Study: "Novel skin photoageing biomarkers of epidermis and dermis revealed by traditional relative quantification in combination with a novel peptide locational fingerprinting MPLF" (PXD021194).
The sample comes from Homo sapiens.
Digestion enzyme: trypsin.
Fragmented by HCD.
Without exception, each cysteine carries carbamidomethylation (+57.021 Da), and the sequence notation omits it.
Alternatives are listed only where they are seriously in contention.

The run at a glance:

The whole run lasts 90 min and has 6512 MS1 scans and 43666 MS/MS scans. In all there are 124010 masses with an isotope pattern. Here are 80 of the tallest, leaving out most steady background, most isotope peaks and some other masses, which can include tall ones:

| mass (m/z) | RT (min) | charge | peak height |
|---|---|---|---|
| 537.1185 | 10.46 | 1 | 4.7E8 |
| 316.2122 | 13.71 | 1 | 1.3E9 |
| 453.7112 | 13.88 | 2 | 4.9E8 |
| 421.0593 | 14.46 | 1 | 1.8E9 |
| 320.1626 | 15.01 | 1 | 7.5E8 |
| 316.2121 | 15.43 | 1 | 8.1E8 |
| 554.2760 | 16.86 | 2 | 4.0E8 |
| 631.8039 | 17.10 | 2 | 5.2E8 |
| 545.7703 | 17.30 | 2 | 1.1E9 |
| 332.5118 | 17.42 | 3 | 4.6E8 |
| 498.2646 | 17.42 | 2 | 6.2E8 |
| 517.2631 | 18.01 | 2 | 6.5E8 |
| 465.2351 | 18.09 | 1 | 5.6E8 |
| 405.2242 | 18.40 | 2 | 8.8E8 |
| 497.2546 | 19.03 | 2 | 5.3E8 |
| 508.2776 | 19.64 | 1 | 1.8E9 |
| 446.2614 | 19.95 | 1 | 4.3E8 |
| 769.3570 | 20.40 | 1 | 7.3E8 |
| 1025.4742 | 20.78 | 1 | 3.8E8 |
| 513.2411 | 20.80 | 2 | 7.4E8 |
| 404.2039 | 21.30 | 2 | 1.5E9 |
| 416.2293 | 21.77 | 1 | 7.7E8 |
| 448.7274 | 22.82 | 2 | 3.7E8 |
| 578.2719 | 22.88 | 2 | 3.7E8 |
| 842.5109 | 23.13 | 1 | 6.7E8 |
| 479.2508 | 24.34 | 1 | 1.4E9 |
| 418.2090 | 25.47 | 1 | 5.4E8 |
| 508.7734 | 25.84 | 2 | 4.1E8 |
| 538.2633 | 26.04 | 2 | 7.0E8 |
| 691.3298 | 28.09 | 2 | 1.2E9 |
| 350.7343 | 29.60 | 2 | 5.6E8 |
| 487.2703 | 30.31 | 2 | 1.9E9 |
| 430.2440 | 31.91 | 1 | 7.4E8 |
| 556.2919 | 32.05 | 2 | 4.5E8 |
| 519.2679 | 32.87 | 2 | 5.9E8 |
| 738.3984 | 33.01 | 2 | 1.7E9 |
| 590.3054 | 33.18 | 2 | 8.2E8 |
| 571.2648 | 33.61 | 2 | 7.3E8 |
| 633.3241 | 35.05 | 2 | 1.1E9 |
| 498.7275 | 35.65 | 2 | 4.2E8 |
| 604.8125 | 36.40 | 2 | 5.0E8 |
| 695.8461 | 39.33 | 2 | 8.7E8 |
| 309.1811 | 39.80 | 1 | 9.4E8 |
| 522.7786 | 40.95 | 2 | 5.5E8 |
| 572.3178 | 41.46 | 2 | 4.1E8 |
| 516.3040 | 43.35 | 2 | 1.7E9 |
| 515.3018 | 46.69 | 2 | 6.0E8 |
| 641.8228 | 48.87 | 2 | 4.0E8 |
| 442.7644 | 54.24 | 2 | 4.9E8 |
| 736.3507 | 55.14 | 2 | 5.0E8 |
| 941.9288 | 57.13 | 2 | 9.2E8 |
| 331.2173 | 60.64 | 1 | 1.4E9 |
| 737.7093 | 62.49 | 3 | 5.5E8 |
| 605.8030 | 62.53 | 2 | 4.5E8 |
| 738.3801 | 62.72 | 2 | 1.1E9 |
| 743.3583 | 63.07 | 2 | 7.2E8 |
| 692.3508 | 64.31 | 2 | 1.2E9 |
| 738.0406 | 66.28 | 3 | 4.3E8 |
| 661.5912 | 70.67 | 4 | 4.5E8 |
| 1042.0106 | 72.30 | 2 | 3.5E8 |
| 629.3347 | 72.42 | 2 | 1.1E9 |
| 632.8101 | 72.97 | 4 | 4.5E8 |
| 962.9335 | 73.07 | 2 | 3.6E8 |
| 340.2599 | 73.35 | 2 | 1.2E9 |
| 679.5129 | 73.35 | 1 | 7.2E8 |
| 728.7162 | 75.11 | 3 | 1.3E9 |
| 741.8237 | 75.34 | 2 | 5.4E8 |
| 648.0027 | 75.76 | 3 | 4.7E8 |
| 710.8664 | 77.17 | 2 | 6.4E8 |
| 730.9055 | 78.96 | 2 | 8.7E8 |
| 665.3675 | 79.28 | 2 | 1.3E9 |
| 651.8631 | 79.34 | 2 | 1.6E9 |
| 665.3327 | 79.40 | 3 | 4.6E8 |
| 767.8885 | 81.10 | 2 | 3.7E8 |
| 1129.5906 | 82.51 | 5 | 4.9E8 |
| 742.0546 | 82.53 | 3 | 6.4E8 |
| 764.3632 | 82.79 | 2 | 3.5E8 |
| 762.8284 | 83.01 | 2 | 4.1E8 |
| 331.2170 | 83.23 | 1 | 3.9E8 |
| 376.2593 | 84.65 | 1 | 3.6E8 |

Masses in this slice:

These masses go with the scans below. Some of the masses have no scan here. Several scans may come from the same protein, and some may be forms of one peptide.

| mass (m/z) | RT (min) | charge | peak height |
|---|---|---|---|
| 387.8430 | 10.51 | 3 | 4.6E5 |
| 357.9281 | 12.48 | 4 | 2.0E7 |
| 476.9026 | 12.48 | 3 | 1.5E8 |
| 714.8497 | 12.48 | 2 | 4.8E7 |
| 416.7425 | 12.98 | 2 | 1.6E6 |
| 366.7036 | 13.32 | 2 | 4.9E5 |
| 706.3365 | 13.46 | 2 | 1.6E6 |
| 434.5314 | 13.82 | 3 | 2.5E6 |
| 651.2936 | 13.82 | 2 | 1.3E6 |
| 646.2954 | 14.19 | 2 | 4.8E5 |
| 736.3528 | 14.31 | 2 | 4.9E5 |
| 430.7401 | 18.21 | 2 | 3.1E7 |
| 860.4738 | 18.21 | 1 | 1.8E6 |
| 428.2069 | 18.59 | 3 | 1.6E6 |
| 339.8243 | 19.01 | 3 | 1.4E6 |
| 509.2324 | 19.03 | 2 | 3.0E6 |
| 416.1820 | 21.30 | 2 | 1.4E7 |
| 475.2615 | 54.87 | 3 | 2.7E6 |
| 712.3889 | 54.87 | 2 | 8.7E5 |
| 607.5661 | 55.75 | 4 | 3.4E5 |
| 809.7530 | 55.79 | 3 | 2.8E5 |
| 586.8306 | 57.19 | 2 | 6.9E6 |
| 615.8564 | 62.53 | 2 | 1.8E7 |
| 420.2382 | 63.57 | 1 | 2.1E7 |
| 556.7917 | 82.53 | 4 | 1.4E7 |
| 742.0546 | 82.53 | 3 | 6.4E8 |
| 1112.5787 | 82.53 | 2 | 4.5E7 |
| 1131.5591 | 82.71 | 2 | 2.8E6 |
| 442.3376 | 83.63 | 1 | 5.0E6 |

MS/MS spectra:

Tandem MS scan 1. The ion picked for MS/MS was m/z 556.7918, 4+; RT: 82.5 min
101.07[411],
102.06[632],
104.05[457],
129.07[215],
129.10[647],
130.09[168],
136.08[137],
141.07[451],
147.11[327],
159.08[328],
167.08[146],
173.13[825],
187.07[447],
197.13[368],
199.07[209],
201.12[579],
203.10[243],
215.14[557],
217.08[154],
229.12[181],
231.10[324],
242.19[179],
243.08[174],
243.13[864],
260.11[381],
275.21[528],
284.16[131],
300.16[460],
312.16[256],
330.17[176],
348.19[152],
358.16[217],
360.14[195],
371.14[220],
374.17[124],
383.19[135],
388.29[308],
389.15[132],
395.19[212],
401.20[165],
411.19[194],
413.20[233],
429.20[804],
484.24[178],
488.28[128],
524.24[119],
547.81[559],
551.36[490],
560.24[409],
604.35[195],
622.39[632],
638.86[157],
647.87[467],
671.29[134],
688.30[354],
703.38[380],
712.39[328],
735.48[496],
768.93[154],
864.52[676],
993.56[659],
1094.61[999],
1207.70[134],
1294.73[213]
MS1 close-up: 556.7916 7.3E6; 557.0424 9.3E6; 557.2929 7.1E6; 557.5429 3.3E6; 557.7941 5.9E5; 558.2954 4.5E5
Explained peaks: 101.07 [immonium Q], 102.06 [immonium E], 104.05 [immonium M], 129.10 [y1-H2O], 130.09 [y1-NH3], 136.08 [immonium Y], 147.11 [y1], 159.08 [a2], 173.13 [int(SL-CO)], 187.07 [b2], 197.13 [int(LT-H2O)], 199.07 [int(ES-H2O)], 201.12 [int(SL)], 203.10 [int(TE-CO)], 215.14 [int(LT)], 217.08 [int(ES)], 229.12 [int(DL)], 231.10 [int(TE)], 242.19 [int(LK)], 243.13 [int(LE)], 260.11 [int(MQ)], 275.21 [y2], 300.16 [b3], 312.16 [int(IES-H2O)], 330.17 [int(IES)], 348.19 [int(LAY)], 358.16 [int(DLE)], 360.14 [int(TEE)], 371.14 [int(EMQ-H2O)], 374.17 [int(LEM)], 388.29 [y3], 389.15 [int(EMQ)], 401.20 [a4], 411.19 [b4-H2O], 429.20 [b4], 488.28 [y8-H2O++], 547.81 [y9++], 551.36 [y4], 560.24 [b5], 604.35 [y10++], 622.39 [y5], 638.86 [y11-H2O++], 647.87 [y11++], 688.30 [b6], 703.38 [y12-H2O++], 712.39 [y12++], 735.48 [y6], 768.93 [y13++], 864.52 [y7], 993.56 [y8], 1094.61 [y9], 1207.70 [y10], 1294.73 [y11]
Best match: ADLEMQIESLTEELAYLKK
Confidence in the match: high, 99%
Source protein: Keratin, type I cytoskeletal 10 (KRT10, P13645) (or a close relative)

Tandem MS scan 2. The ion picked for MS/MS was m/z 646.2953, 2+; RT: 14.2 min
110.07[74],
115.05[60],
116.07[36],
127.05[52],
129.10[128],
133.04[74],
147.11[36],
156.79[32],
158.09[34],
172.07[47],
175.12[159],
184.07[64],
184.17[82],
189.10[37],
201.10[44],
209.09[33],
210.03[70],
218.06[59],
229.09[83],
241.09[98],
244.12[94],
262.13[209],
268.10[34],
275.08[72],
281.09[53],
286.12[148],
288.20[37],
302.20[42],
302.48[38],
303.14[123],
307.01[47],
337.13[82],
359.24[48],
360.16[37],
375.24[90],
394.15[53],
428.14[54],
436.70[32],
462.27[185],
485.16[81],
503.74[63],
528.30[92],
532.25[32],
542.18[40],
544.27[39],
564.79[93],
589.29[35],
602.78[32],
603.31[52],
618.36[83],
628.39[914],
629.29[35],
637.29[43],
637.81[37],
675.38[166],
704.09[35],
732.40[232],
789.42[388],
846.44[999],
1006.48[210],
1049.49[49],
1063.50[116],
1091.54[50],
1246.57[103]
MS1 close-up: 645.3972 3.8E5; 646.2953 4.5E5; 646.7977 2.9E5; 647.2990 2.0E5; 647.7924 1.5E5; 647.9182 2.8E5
Explained peaks: 115.05 [b2], 133.04 [immonium C(cam)], 158.09 [y1-NH3], 172.07 [b3], 175.12 [y1], 201.10 [a4], 218.06 [int(GC)], 229.09 [b4], 268.10 [b5-H2O], 275.08 [int(GGC)], 286.12 [b5], 288.20 [y2], 375.24 [y3], 428.14 [b6-H2O], 462.27 [y4], 485.16 [b7-H2O], 503.74 [y11++], 532.25 [y12++], 542.18 [b8-H2O], 618.36 [y6], 637.29 [parent-H2O++], 675.38 [y7], 732.40 [y8], 789.42 [y9], 846.44 [y10], 1006.48 [y11], 1063.50 [y12]
Best match: GGGGGCGGGGGVSSLR
Confidence in the match: high, 99%
Source protein: Keratin, type I cytoskeletal 10 (KRT10, P13645) (or a close relative)

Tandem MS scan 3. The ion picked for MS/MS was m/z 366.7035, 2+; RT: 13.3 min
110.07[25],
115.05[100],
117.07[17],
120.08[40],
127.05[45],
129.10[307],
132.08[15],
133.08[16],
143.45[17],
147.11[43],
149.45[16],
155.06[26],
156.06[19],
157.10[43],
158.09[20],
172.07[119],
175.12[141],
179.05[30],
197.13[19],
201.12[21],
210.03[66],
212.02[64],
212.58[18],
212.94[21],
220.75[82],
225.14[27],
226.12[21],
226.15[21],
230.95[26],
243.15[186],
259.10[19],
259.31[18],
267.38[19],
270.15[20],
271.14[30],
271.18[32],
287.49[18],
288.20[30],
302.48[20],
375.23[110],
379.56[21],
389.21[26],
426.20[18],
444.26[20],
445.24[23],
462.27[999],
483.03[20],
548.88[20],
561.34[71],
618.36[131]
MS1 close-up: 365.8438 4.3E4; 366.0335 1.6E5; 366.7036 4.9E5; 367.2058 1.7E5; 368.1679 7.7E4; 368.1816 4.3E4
Relative to scan 2, this peptide measures about 559.18 Da lighter. The peaks in common include scan 2's b2, b3, y1, y2, y3, y4 and y6.
Explained peaks: 115.05 [b2], 129.10 [int(GV-CO)], 157.10 [int(GV)], 158.09 [y1-NH3], 172.07 [b3], 175.12 [y1], 201.12 [int(SL)], 243.15 [a4], 271.14 [b4], 271.18 [y2-NH3], 288.20 [y2], 375.23 [y3], 444.26 [y4-H2O], 445.24 [y4-NH3], 462.27 [y4], 561.34 [y5], 618.36 [y6]
Best match: GGGVSSLR
Confidence in the match: high, 99%
Source protein: Keratin, type I cytoskeletal 10 (KRT10, P13645) (or a close relative)

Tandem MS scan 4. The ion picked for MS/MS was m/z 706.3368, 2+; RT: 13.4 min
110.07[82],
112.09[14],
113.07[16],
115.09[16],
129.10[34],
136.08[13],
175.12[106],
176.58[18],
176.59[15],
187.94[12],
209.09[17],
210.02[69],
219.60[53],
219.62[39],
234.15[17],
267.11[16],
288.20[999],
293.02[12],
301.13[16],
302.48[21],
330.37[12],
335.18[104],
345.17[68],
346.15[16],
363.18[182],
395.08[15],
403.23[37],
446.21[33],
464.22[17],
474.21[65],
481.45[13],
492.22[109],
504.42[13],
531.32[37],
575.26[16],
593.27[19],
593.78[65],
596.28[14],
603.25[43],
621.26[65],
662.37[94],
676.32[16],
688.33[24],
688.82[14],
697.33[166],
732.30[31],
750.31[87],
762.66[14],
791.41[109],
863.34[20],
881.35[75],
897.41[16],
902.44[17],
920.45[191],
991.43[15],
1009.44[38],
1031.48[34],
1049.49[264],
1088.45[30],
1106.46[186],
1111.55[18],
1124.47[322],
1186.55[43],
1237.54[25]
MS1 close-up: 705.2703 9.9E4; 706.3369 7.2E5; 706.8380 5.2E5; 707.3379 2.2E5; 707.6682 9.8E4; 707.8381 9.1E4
Explained peaks: 110.07 [immonium H], 112.09 [immonium R-NH3], 175.12 [y1], 209.09 [b2-NH3], 267.11 [int(HE)], 288.20 [y2], 335.18 [a3], 345.17 [b3-H2O], 346.15 [b3-NH3], 363.18 [b3], 403.23 [y3], 464.22 [a4], 474.21 [b4-H2O], 492.22 [b4], 531.32 [y4], 593.27 [a5], 593.78 [y9++], 603.25 [b5-H2O], 621.26 [b5], 662.37 [y5], 697.33 [parent-H2O++], 732.30 [b6-H2O], 750.31 [b6], 791.41 [y6], 863.34 [b7-H2O], 881.35 [b7], 902.44 [y7-H2O], 920.45 [y7], 991.43 [b8-H2O], 1009.44 [b8], 1031.48 [y8-H2O], 1049.49 [y8], 1106.46 [b9-H2O], 1124.47 [b9], 1186.55 [y9], 1237.54 [b10]
Best match: KN[Ammonia-loss]HEEEMKDLR
Confidence in the match: medium, 75%
Next best: something else - very low, 25%
Source protein: Keratin, type I cytoskeletal 10 (KRT10, P13645) (or a close relative), if the peptide is right

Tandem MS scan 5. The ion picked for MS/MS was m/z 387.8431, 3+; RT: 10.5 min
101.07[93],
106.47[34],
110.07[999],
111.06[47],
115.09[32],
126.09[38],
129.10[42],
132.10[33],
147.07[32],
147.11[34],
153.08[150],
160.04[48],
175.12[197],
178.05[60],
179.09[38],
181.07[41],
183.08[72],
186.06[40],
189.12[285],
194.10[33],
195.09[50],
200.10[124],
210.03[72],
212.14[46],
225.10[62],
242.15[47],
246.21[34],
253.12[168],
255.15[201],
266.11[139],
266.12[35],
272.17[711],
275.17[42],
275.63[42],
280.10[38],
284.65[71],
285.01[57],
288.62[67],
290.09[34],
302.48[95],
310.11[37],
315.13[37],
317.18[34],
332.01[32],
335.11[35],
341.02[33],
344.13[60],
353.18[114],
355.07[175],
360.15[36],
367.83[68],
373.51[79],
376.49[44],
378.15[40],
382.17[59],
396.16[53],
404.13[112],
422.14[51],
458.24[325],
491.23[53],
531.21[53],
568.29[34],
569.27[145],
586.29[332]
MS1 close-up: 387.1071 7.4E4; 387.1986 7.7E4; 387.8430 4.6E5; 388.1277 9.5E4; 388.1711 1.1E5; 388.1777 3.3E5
Explained peaks: 101.07 [immonium Q], 110.07 [immonium H], 153.08 [a1], 175.12 [y1], 181.07 [b1], 225.10 [int(SH)], 255.15 [y2-NH3], 266.12 [int(HQ)], 272.17 [y2], 280.10 [b5-NH3++], 284.65 [y5-H2O++], 288.62 [b5++], 315.13 [int(QGE)], 335.11 [b3-NH3], 344.13 [b6-NH3++], 382.17 [parent-NH3+++], 396.16 [int(GNSH)], 422.14 [b4-NH3], 458.24 [y4], 491.23 [y9++], 568.29 [y5-H2O], 569.27 [y5-NH3], 586.29 [y5]
Best match: [Carbamyl]-HGNSHQGEPR
Confidence in the match: medium, 80%
Next best: something else - very low, 20%
Source protein: Keratin, type I cytoskeletal 10 (KRT10, P13645) (or a close relative), if the peptide is right

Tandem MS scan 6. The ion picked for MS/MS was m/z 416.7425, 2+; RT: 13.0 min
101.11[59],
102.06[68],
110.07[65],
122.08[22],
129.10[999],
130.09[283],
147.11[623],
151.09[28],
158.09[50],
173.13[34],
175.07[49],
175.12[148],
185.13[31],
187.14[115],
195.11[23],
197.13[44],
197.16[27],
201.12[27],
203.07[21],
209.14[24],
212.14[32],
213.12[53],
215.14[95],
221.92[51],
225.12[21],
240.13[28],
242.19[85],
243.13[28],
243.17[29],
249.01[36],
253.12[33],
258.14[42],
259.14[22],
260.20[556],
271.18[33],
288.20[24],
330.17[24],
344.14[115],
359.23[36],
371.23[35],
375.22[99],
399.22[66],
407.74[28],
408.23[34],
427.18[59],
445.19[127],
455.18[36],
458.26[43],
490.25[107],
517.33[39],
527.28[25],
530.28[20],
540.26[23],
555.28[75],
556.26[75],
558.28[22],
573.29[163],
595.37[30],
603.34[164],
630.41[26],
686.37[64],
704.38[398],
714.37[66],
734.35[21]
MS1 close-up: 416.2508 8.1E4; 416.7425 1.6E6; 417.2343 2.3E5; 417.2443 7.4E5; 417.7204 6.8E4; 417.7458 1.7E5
Explained peaks: 101.11 [a1], 129.10 [y1-H2O], 130.09 [y1-NH3], 147.11 [y1], 187.14 [int(TI-CO)], 197.13 [int(TI-H2O)], 212.14 [b2-H2O], 213.12 [b2-NH3], 215.14 [int(TI)], 242.19 [y2-H2O], 243.17 [y2-NH3], 260.20 [y2], 330.17 [int(TID)], 344.14 [int(IDD)], 375.22 [y3], 407.74 [parent-H2O++], 408.23 [parent-NH3++], 445.19 [int(TIDD)], 458.26 [b4], 490.25 [y4], 555.28 [b5-H2O], 556.26 [b5-NH3], 573.29 [b5], 603.34 [y5], 686.37 [b6], 704.38 [y6]
Best match: KTIDDLK
Confidence in the match: high, 99%
Source protein: Keratin, type I cytoskeletal 10 (KRT10, P13645) (or a close relative)

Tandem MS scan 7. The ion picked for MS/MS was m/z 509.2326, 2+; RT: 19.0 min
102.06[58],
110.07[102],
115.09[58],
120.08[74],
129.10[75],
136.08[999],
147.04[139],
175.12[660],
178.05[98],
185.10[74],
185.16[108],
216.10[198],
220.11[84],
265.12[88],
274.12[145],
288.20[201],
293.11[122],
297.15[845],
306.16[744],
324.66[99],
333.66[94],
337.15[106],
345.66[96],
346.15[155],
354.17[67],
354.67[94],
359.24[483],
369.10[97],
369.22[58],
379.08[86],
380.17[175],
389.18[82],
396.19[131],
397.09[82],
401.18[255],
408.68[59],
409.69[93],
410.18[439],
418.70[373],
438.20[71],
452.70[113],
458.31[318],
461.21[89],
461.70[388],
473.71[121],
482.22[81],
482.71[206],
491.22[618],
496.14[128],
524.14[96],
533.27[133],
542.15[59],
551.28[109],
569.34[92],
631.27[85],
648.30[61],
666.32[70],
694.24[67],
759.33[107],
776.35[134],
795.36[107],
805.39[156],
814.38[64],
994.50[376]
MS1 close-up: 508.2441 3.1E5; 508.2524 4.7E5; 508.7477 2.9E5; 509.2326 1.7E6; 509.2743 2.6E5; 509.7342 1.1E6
Explained peaks: 102.06 [immonium E], 136.08 [immonium Y], 175.12 [y1], 265.12 [a2], 288.20 [y2], 293.11 [b2], 297.15 [y5-H2O++], 306.16 [y5++], 354.17 [y6-H2O++], 354.67 [y6-NH3++], 359.24 [y3], 379.08 [int(ENE[Cation:Al]-H2O)], 397.09 [int(ENE[Cation:Al])], 418.70 [y7-H2O++], 458.31 [y4], 542.15 [b4-H2O]
Best match: YENEVALR, carrying an aluminium ion in place of three protons (+23.958 Da) at an undetermined site
Confidence in the match: fairly high, 90%
Source protein: Keratin, type I cytoskeletal 10 (KRT10, P13645) (or a close relative)

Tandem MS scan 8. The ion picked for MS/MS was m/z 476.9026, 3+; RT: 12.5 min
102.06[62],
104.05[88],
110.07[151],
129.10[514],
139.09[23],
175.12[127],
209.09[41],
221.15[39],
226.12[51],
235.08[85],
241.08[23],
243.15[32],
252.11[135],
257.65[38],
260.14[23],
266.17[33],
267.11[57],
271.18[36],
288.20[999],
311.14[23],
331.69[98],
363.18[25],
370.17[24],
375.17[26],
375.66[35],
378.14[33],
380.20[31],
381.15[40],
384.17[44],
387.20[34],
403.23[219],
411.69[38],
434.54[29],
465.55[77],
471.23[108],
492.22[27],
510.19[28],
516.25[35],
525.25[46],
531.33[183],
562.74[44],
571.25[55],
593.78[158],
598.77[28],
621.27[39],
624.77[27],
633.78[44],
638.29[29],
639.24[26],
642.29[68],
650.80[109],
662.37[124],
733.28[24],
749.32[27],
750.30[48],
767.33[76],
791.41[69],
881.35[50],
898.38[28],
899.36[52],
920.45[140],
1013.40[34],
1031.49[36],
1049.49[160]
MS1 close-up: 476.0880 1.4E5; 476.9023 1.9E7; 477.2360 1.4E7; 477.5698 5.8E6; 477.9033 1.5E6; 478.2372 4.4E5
Explained peaks: 102.06 [immonium E], 104.05 [immonium M], 110.07 [immonium H], 175.12 [y1], 226.12 [b2-NH3], 243.15 [b2], 252.11 [int(NH)], 257.65 [y4-NH3++], 260.14 [int(MK)], 266.17 [y4++], 267.11 [int(HE)], 271.18 [y2-NH3], 288.20 [y2], 311.14 [b5-NH3++], 331.69 [y5++], 363.18 [b3-NH3], 375.17 [b6-H2O++], 375.66 [b6-NH3++], 380.20 [b3], 381.15 [int(NHE)], 384.17 [b6++], 387.20 [y6-H2O++], 403.23 [y3], 471.23 [parent-NH3+++], 492.22 [b4-NH3], 510.19 [int(NHEE)], 516.25 [y8-H2O++], 525.25 [y8++], 531.33 [y4], 562.74 [b9-NH3++], 571.25 [b9++], 593.78 [y9++], 621.27 [b5-NH3], 638.29 [b5], 642.29 [y10-NH3++], 650.80 [y10++], 662.37 [y5], 749.32 [b6-H2O], 750.30 [b6-NH3], 767.33 [b6], 791.41 [y6], 881.35 [b7-NH3], 898.38 [b7], 920.45 [y7], 1031.49 [y8-H2O], 1049.49 [y8]
Best match: KNHEEEMKDLR
Confidence in the match: high, 99%
Source protein: Keratin, type I cytoskeletal 10 (KRT10, P13645) (or a close relative)

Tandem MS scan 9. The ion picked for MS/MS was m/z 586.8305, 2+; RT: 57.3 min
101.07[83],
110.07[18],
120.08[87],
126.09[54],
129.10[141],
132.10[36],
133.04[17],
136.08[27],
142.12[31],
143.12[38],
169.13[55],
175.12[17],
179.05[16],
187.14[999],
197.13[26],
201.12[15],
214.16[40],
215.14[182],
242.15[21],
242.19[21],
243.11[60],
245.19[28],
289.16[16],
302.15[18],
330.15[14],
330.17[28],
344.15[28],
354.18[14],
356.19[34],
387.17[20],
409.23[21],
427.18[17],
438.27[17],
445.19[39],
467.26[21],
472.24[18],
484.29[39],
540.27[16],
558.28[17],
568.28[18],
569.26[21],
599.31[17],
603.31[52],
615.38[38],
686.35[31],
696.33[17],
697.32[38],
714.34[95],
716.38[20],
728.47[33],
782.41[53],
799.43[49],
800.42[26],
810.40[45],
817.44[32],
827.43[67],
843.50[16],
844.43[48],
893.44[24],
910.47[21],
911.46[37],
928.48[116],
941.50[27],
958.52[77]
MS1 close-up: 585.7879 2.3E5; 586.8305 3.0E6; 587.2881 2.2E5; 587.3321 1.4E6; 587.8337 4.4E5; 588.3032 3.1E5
Explained peaks: 101.07 [immonium Q], 132.10 [y1], 187.14 [a2], 197.13 [b2-H2O], 214.16 [int(QI-CO)], 215.14 [b2], 242.15 [int(QI)], 242.19 [int(LK)], 243.11 [int(NQ)], 245.19 [y2], 330.17 [b3], 344.15 [int(IDD)], 356.19 [int(NQI)], 427.18 [b4-H2O], 445.19 [b4], 472.24 [int(DDLK)], 484.29 [int(LKNQ)], 540.27 [b5-H2O], 558.28 [b5], 615.38 [y5], 728.47 [y6], 782.41 [b7-H2O], 800.42 [b7], 843.50 [y7], 910.47 [b8-H2O], 911.46 [b8-NH3], 928.48 [b8], 941.50 [y8-NH3], 958.52 [y8]
Best match: TIDDLKNQIL
Confidence in the match: high, 99%
Source protein: Keratin, type I cytoskeletal 10 (KRT10, P13645) (or a close relative)

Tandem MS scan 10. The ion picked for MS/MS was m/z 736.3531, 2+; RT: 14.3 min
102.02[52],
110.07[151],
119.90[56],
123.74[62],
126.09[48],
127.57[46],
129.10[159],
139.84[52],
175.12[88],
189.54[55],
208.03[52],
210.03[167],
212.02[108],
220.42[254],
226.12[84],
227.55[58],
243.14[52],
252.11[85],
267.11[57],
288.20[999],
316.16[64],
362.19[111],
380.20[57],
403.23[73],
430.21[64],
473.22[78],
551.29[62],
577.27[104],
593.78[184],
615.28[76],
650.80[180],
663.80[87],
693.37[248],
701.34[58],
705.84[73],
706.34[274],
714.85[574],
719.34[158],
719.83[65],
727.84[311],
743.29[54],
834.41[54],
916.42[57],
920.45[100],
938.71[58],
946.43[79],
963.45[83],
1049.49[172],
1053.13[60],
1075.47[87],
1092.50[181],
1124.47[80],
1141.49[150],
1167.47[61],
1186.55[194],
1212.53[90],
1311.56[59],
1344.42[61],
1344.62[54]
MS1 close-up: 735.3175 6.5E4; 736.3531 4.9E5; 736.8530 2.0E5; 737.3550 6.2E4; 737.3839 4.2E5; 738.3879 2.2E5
Relative to scan 8, this peptide measures about 43.01 Da heavier. Recurring here: scan 8's b2, b3, y1, y2 and y3. Shifted by that mass, divided by the ion's charge: that scan's y6 to 834.41, y7 to 963.45, y8 to 1092.50, y9++ to 615.28.
Explained peaks: 110.07 [immonium H], 175.12 [y1], 226.12 [b2-NH3], 243.14 [b2], 288.20 [y2], 362.19 [b3-H2O], 380.20 [b3], 403.23 [y3], 615.28 [y9++], 663.80 [y10-NH3++], 727.84 [parent-NH3++], 834.41 [y6], 946.43 [y7-NH3], 963.45 [y7], 1075.47 [y8-NH3], 1092.50 [y8], 1167.47 [b9-NH3], 1212.53 [y9-NH3]
Best match: KNHEEEMK[Carbamyl]DLR
Confidence in the match: medium, 75%
Next best: something else - very low, 25%
Source protein: Keratin, type I cytoskeletal 10 (KRT10, P13645) (or a close relative), if the peptide is right

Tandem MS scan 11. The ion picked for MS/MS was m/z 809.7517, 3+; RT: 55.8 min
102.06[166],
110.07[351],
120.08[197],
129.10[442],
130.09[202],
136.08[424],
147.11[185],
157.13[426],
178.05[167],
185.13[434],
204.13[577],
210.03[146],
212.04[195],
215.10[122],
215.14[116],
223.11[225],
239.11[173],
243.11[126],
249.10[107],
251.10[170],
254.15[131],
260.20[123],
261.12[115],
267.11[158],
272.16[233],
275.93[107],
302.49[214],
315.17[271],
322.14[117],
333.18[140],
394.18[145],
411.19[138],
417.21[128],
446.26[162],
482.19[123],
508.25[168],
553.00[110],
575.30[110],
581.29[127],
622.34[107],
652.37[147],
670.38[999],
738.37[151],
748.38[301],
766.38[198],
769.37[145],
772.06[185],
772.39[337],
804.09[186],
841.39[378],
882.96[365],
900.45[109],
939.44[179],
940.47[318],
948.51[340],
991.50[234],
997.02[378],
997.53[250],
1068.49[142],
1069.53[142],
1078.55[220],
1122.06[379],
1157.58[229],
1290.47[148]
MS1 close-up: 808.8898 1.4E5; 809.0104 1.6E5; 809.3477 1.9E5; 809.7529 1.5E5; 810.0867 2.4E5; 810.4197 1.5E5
Explained peaks: 102.06 [immonium E], 129.10 [y1-H2O], 130.09 [y1-NH3], 136.08 [immonium Y], 147.11 [y1], 157.13 [a2], 185.13 [b2], 204.13 [y2], 223.11 [int(SY-CO)], 251.10 [int(SY)], 254.15 [b3-H2O], 272.16 [b3], 315.17 [y3-H2O], 322.14 [int(ASY)], 333.18 [y3], 417.21 [b4-H2O], 446.26 [y4], 575.30 [y5], 738.37 [y6], 748.38 [y19+++], 772.06 [y20+++], 772.39 [y20+++ iso1], 882.96 [y15++], 939.44 [y8], 940.47 [y16++], 991.50 [b17++], 997.02 [y17++], 1068.49 [y9], 1078.55 [y18++], 1122.06 [y19++], 1157.58 [y20++]
Best match: LASYLDKVRALEESNYELEGK
Confidence in the match: high, 99%
Source protein: Keratin, type I cytoskeletal 10 (KRT10, P13645) (or a close relative)

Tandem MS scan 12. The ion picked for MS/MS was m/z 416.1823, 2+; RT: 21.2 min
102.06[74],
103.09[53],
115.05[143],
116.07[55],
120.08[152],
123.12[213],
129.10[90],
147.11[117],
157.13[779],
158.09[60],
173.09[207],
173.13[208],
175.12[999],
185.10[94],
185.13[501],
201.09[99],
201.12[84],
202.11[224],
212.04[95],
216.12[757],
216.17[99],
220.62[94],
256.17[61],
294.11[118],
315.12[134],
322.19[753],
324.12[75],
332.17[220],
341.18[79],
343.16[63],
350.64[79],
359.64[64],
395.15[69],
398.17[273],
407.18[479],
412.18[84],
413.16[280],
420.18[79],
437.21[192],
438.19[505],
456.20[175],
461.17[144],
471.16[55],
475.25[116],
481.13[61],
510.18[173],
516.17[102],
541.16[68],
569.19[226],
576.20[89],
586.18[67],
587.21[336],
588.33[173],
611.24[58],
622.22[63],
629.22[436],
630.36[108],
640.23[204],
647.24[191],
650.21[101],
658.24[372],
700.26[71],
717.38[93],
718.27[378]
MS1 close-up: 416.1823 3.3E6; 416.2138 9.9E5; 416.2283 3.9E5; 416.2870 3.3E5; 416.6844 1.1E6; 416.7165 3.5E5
Explained peaks: 120.08 [immonium F], 157.13 [a2], 158.09 [y1-NH3], 175.12 [y1], 185.13 [b2], 256.17 [b3], 315.12 [y5-H2O++], 322.19 [y2], 324.12 [y5++], 350.64 [y6-H2O++], 359.64 [y6++], 395.15 [b4], 407.18 [parent-H2O++], 437.21 [y3], 510.18 [b5], 576.20 [y4], 629.22 [y5-H2O], 647.24 [y5], 700.26 [y6-H2O], 718.27 [y6]
Best match: LAADDFR + an aluminium ion in place of three protons (+23.958 Da) (site open)
Confidence in the match: fairly high, 90%
Source protein: Keratin, type I cytoskeletal 10 (KRT10, P13645) (or a close relative)

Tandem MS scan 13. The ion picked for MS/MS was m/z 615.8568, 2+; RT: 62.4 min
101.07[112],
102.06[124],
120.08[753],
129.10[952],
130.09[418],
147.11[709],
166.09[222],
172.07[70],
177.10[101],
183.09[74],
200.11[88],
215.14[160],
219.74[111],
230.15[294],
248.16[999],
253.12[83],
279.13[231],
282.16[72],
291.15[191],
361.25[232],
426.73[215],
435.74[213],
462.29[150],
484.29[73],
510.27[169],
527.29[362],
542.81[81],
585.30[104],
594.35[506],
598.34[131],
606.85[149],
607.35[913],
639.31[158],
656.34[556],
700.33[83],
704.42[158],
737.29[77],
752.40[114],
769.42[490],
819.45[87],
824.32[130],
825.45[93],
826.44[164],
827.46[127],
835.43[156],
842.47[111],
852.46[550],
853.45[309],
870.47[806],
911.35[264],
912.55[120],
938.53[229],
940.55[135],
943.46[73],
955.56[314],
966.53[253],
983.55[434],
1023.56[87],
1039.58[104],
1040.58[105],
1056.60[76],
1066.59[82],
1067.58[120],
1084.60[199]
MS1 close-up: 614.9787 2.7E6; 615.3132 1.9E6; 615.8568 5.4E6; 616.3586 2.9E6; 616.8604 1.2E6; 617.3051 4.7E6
Explained peaks: 102.06 [immonium E], 129.10 [y1-H2O], 130.09 [y1-NH3], 147.11 [y1], 200.11 [b1], 215.14 [int(LT)], 230.15 [y2-H2O], 248.16 [y2], 282.16 [b2-NH3], 361.25 [y3], 426.73 [b7-H2O++], 435.74 [b7++], 462.29 [y4], 510.27 [b4-NH3], 527.29 [b4], 542.81 [b9++], 606.85 [parent-H2O++], 607.35 [parent-NH3++], 639.31 [b5-NH3], 656.34 [b5], 704.42 [y6], 752.40 [b6-NH3], 769.42 [b6], 819.45 [y7], 842.47 [a7], 852.46 [b7-H2O], 853.45 [b7-NH3], 870.47 [b7], 955.56 [a8], 966.53 [b8-NH3], 983.55 [b8], 1056.60 [a9], 1066.59 [b9-H2O], 1067.58 [b9-NH3], 1084.60 [b9]
Best match: [Carbamyl]-RVLDELTLTK
Confidence in the match: fairly high, 90%
Source protein: Keratin, type I cytoskeletal 10 (KRT10, P13645) (or a close relative)

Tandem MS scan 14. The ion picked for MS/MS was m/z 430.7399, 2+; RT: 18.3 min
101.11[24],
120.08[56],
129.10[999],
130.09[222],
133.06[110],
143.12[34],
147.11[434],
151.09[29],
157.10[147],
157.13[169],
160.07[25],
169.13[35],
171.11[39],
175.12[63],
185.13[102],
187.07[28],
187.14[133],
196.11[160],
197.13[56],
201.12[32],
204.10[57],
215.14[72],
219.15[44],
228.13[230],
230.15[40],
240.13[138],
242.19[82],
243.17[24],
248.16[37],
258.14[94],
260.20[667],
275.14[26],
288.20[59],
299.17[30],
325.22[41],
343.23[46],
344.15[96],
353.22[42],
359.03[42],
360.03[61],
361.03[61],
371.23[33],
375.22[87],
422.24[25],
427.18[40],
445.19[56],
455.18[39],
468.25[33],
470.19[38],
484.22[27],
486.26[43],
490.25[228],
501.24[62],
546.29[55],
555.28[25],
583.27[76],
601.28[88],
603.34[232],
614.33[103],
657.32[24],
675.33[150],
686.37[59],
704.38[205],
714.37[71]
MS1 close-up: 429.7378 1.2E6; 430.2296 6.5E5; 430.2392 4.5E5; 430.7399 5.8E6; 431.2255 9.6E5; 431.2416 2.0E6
Relative to scan 6, this peptide measures about 27.99 Da heavier. The peaks in common include that scan's y1, y2, y3, y4, y5 and y6. Moved by the same mass: that scan's b4 to 486.26, b5 to 601.28, b6 to 714.37.
Explained peaks: 101.11 [immonium K], 129.10 [a1], 130.09 [y1-NH3], 147.11 [y1], 157.10 [b1], 187.14 [int(TI-CO)], 197.13 [int(TI-H2O)], 215.14 [int(TI)], 230.15 [a2], 240.13 [b2-H2O], 242.19 [y2-H2O], 243.17 [y2-NH3], 258.14 [b2], 260.20 [y2], 343.23 [a3], 344.15 [int(IDD)], 353.22 [b3-H2O], 371.23 [b3], 375.22 [y3], 445.19 [int(TIDD)], 468.25 [b4-H2O], 486.26 [b4], 490.25 [y4], 583.27 [b5-H2O], 601.28 [b5], 603.34 [y5], 686.37 [y6-H2O], 704.38 [y6], 714.37 [b6]
Best match: [Formyl]-KTIDDLK
Confidence in the match: fairly high, 90%
Source protein: Keratin, type I cytoskeletal 10 (KRT10, P13645) (or a close relative)

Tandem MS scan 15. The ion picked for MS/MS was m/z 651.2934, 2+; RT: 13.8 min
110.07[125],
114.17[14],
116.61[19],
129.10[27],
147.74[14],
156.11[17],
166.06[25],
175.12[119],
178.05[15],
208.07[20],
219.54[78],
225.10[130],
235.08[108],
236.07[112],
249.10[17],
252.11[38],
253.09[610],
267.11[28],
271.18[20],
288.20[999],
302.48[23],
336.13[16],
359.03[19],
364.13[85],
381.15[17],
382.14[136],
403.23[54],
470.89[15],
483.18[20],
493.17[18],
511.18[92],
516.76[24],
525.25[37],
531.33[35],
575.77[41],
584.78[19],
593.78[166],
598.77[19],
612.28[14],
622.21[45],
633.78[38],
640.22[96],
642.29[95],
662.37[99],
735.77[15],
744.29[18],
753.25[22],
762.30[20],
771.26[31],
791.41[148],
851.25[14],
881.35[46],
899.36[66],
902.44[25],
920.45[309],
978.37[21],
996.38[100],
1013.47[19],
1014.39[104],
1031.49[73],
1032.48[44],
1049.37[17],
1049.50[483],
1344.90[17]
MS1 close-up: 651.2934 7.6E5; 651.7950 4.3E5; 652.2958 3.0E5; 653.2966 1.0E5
Against scan 8, this peptide measures about 127.11 Da lighter. Recurring here: scan 8's y3, y4, y5, y6, y7, y8, y8++ and y9++. Shifted by that mass: scan 8's b3 to 253.09 (b2 here), b5 to 511.18 (b4 here), b6 to 640.22 (b5 here), b7 to 771.26 (b6 here).
Explained peaks: 110.07 [immonium H], 175.12 [y1], 225.10 [a2], 235.08 [b2-H2O], 236.07 [b2-NH3], 249.10 [int(HE-H2O)], 253.09 [b2], 267.11 [int(HE)], 271.18 [y2-NH3], 288.20 [y2], 364.13 [b3-H2O], 382.14 [b3], 403.23 [y3], 483.18 [a4], 493.17 [b4-H2O], 511.18 [b4], 525.25 [y8++], 531.33 [y4], 584.78 [y9-H2O++], 593.78 [y9++], 622.21 [b5-H2O], 640.22 [b5], 642.29 [parent-H2O++], 662.37 [y5], 753.25 [b6-H2O], 771.26 [b6], 791.41 [y6], 881.35 [b7-H2O], 899.36 [b7], 902.44 [y7-H2O], 920.45 [y7], 996.38 [b8-H2O], 1014.39 [b8], 1031.49 [y8-H2O], 1032.48 [y8-NH3], 1049.50 [y8]
Best match: N[Deamidated]HEEEMKDLR
Confidence in the match: high, 99%
Source protein: Keratin, type I cytoskeletal 10 (KRT10, P13645) (or a close relative)

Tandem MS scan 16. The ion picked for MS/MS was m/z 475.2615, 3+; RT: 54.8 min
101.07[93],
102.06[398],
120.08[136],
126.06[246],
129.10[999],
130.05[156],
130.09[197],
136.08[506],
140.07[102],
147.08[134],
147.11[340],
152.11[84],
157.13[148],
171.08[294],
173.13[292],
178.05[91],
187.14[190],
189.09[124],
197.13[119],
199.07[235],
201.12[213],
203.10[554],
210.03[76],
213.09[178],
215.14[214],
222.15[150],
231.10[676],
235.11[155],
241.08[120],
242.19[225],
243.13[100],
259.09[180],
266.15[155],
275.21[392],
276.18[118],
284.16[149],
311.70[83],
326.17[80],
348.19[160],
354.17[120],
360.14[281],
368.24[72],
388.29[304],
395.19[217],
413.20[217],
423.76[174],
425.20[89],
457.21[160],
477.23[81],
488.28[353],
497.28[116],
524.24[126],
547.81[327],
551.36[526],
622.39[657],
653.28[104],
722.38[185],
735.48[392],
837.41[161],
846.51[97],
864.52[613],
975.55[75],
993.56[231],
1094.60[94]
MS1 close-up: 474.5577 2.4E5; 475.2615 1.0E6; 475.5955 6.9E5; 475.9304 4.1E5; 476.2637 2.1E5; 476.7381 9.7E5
Compared with scan 1, the neutral mass is about 800.38 Da lighter. The peaks in common include that scan's y3, y4, y5, y6, y7, y8, y9 and y9++.
Explained peaks: 102.06 [a1], 129.10 [y1-H2O], 130.09 [y1-NH3], 136.08 [immonium Y], 147.11 [y1], 173.13 [int(SL-CO)], 187.14 [int(LT-CO)], 189.09 [a2], 197.13 [int(LT-H2O)], 199.07 [b2-H2O], 201.12 [int(SL)], 203.10 [int(TE-CO)], 213.09 [int(TE-H2O)], 215.14 [int(LT)], 231.10 [int(TE)], 235.11 [int(AY)], 241.08 [int(EE-H2O)], 242.19 [int(LK)], 243.13 [int(EL)], 259.09 [int(EE)], 275.21 [y2], 276.18 [y4++], 311.70 [y5++], 348.19 [int(LAY)], 360.14 [int(TEE)], 368.24 [y6++], 388.29 [y3], 413.20 [b4-H2O], 423.76 [y7-H2O++], 477.23 [int(ELAY)], 488.28 [y8-H2O++], 497.28 [y8++], 547.81 [y9++], 551.36 [y4], 622.39 [y5], 735.48 [y6], 846.51 [y7-H2O], 864.52 [y7], 975.55 [y8-H2O], 993.56 [y8], 1094.60 [y9]
Best match: ESLTEELAYLKK
Confidence in the match: high, 99%
Source protein: Keratin, type I cytoskeletal 10 (KRT10, P13645) (or a close relative)

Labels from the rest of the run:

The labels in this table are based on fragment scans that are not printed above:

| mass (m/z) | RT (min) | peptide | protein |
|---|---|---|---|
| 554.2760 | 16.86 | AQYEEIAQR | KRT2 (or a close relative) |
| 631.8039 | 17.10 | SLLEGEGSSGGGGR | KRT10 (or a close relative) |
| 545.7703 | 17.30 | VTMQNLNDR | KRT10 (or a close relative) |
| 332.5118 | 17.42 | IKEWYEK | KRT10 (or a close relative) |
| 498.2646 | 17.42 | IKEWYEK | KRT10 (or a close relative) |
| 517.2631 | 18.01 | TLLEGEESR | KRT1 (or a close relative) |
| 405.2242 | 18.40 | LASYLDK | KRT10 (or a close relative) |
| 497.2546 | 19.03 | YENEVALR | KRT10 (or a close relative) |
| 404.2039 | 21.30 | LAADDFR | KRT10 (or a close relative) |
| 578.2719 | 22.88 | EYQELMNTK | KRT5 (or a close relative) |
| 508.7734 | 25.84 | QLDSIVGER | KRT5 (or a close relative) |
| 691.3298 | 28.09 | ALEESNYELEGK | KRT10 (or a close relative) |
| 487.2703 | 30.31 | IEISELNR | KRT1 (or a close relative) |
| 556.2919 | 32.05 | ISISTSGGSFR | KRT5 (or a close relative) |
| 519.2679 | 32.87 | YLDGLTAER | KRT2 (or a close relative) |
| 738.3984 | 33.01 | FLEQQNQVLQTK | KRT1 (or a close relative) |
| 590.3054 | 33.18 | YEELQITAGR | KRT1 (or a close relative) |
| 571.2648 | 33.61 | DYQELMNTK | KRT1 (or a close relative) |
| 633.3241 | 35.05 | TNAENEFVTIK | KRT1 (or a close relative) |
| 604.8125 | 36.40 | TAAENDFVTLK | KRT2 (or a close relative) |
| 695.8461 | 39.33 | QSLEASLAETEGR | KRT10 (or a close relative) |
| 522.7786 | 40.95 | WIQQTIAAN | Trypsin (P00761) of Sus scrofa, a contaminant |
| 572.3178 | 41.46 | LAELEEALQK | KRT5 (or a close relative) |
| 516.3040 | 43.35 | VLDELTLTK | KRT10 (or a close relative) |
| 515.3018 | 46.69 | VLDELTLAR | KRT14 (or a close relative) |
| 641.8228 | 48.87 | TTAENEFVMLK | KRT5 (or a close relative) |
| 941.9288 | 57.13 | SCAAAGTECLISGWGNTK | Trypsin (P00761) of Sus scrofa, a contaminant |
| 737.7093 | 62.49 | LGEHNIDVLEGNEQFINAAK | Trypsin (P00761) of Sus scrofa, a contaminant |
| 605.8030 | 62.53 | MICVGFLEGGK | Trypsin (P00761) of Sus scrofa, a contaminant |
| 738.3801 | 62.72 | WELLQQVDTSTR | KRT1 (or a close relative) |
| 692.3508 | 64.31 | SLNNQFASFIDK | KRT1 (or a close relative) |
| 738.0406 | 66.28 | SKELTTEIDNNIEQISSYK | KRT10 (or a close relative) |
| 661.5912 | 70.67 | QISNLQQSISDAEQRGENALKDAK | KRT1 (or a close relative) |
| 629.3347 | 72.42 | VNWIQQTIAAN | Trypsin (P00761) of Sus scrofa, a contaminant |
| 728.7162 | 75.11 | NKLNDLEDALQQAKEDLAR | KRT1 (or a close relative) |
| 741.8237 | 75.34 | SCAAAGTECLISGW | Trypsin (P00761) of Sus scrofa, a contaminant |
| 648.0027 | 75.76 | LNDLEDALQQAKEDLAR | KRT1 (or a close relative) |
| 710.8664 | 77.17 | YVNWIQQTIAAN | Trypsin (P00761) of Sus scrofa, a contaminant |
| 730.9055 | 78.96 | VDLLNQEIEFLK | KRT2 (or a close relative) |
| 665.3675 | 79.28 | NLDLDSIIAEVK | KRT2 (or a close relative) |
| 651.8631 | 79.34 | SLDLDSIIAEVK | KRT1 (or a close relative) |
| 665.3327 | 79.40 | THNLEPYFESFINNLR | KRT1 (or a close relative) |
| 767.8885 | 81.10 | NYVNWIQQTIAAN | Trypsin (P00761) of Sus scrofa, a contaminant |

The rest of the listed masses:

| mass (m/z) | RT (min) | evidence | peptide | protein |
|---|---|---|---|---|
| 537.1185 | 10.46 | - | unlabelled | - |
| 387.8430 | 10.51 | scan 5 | [Carbamyl]-HGNSHQGEPR (uncertain) | KRT10 (or a close relative), if the peptide is right |
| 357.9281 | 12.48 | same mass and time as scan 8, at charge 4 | KNHEEEMKDLR | KRT10 (or a close relative) |
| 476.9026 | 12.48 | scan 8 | KNHEEEMKDLR | KRT10 (or a close relative) |
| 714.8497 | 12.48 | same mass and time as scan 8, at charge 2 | KNHEEEMKDLR | KRT10 (or a close relative) |
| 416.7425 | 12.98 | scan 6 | KTIDDLK | KRT10 (or a close relative) |
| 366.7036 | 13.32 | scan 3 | GGGVSSLR | KRT10 (or a close relative) |
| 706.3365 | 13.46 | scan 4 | KN[Ammonia-loss]HEEEMKDLR (uncertain) | KRT10 (or a close relative), if the peptide is right |
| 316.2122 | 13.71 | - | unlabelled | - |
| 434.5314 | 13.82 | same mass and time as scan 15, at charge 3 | N[Deamidated]HEEEMKDLR | KRT10 (or a close relative) |
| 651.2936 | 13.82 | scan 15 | N[Deamidated]HEEEMKDLR | KRT10 (or a close relative) |
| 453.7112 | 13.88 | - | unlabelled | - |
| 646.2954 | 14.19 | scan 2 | GGGGGCGGGGGVSSLR | KRT10 (or a close relative) |
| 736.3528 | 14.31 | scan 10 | KNHEEEMK[Carbamyl]DLR (uncertain) | KRT10 (or a close relative), if the peptide is right |
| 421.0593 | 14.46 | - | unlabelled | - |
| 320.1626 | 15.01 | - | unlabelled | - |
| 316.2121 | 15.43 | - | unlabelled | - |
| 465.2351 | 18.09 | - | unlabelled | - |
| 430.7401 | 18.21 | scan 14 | [Formyl]-KTIDDLK | KRT10 (or a close relative) |
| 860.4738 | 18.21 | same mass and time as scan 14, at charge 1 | [Formyl]-KTIDDLK | KRT10 (or a close relative) |
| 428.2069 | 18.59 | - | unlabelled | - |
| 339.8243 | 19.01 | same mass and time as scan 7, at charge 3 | YENEVALR with an aluminium ion in place of three protons (+23.958 Da) (unlocalised) | KRT10 (or a close relative) |
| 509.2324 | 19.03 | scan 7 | YENEVALR and an aluminium ion in place of three protons (+23.958 Da), position not fixed by the fragments | KRT10 (or a close relative) |
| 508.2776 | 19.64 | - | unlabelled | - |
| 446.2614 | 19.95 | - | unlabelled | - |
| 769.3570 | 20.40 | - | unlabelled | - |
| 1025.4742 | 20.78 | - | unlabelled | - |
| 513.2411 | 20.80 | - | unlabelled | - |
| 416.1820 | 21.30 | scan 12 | LAADDFR, carrying an aluminium ion in place of three protons (+23.958 Da) at an undetermined site | KRT10 (or a close relative) |
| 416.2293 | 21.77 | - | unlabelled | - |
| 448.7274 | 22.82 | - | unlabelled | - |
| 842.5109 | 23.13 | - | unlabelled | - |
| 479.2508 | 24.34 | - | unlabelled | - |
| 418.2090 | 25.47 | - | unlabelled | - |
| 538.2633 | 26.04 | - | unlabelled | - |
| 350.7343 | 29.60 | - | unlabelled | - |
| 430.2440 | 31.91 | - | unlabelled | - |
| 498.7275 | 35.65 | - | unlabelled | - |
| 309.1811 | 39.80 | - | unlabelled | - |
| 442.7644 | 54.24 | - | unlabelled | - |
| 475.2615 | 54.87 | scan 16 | ESLTEELAYLKK | KRT10 (or a close relative) |
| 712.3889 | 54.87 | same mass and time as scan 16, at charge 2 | ESLTEELAYLKK | KRT10 (or a close relative) |
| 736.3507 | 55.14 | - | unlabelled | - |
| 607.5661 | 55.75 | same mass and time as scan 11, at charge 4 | LASYLDKVRALEESNYELEGK | KRT10 (or a close relative) |
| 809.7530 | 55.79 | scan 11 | LASYLDKVRALEESNYELEGK | KRT10 (or a close relative) |
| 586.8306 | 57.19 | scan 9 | TIDDLKNQIL | KRT10 (or a close relative) |
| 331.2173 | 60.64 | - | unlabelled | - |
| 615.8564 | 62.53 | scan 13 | [Carbamyl]-RVLDELTLTK | KRT10 (or a close relative) |
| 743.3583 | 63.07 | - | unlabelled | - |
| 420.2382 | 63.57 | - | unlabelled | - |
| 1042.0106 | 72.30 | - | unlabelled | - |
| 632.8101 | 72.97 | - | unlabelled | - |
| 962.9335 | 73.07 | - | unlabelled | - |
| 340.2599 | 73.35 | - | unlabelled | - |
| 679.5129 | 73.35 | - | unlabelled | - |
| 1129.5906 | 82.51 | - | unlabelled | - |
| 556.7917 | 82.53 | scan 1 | ADLEMQIESLTEELAYLKK | KRT10 (or a close relative) |
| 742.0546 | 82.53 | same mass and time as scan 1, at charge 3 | ADLEMQIESLTEELAYLKK | KRT10 (or a close relative) |
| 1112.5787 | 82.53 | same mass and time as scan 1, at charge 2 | ADLEMQIESLTEELAYLKK | KRT10 (or a close relative) |
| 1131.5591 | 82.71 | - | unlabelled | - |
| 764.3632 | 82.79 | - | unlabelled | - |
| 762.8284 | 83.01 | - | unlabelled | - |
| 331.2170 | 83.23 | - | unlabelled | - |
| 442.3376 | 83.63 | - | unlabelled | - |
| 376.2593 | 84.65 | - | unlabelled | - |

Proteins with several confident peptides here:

- Scans 1, 2, 3, 6, 7, 8, 9, 11, 12, 13, 14, 15 and 16: 12 peptides of Keratin, type I cytoskeletal 10 (KRT10, P13645). These scans cover residues 20-35, 157-177, 201-211, 229-235, 238-245 and 257-295 of its 584 residues. 2 of the peptides could also come from a close relative. Scans 4, 5 and 10 may belong here too.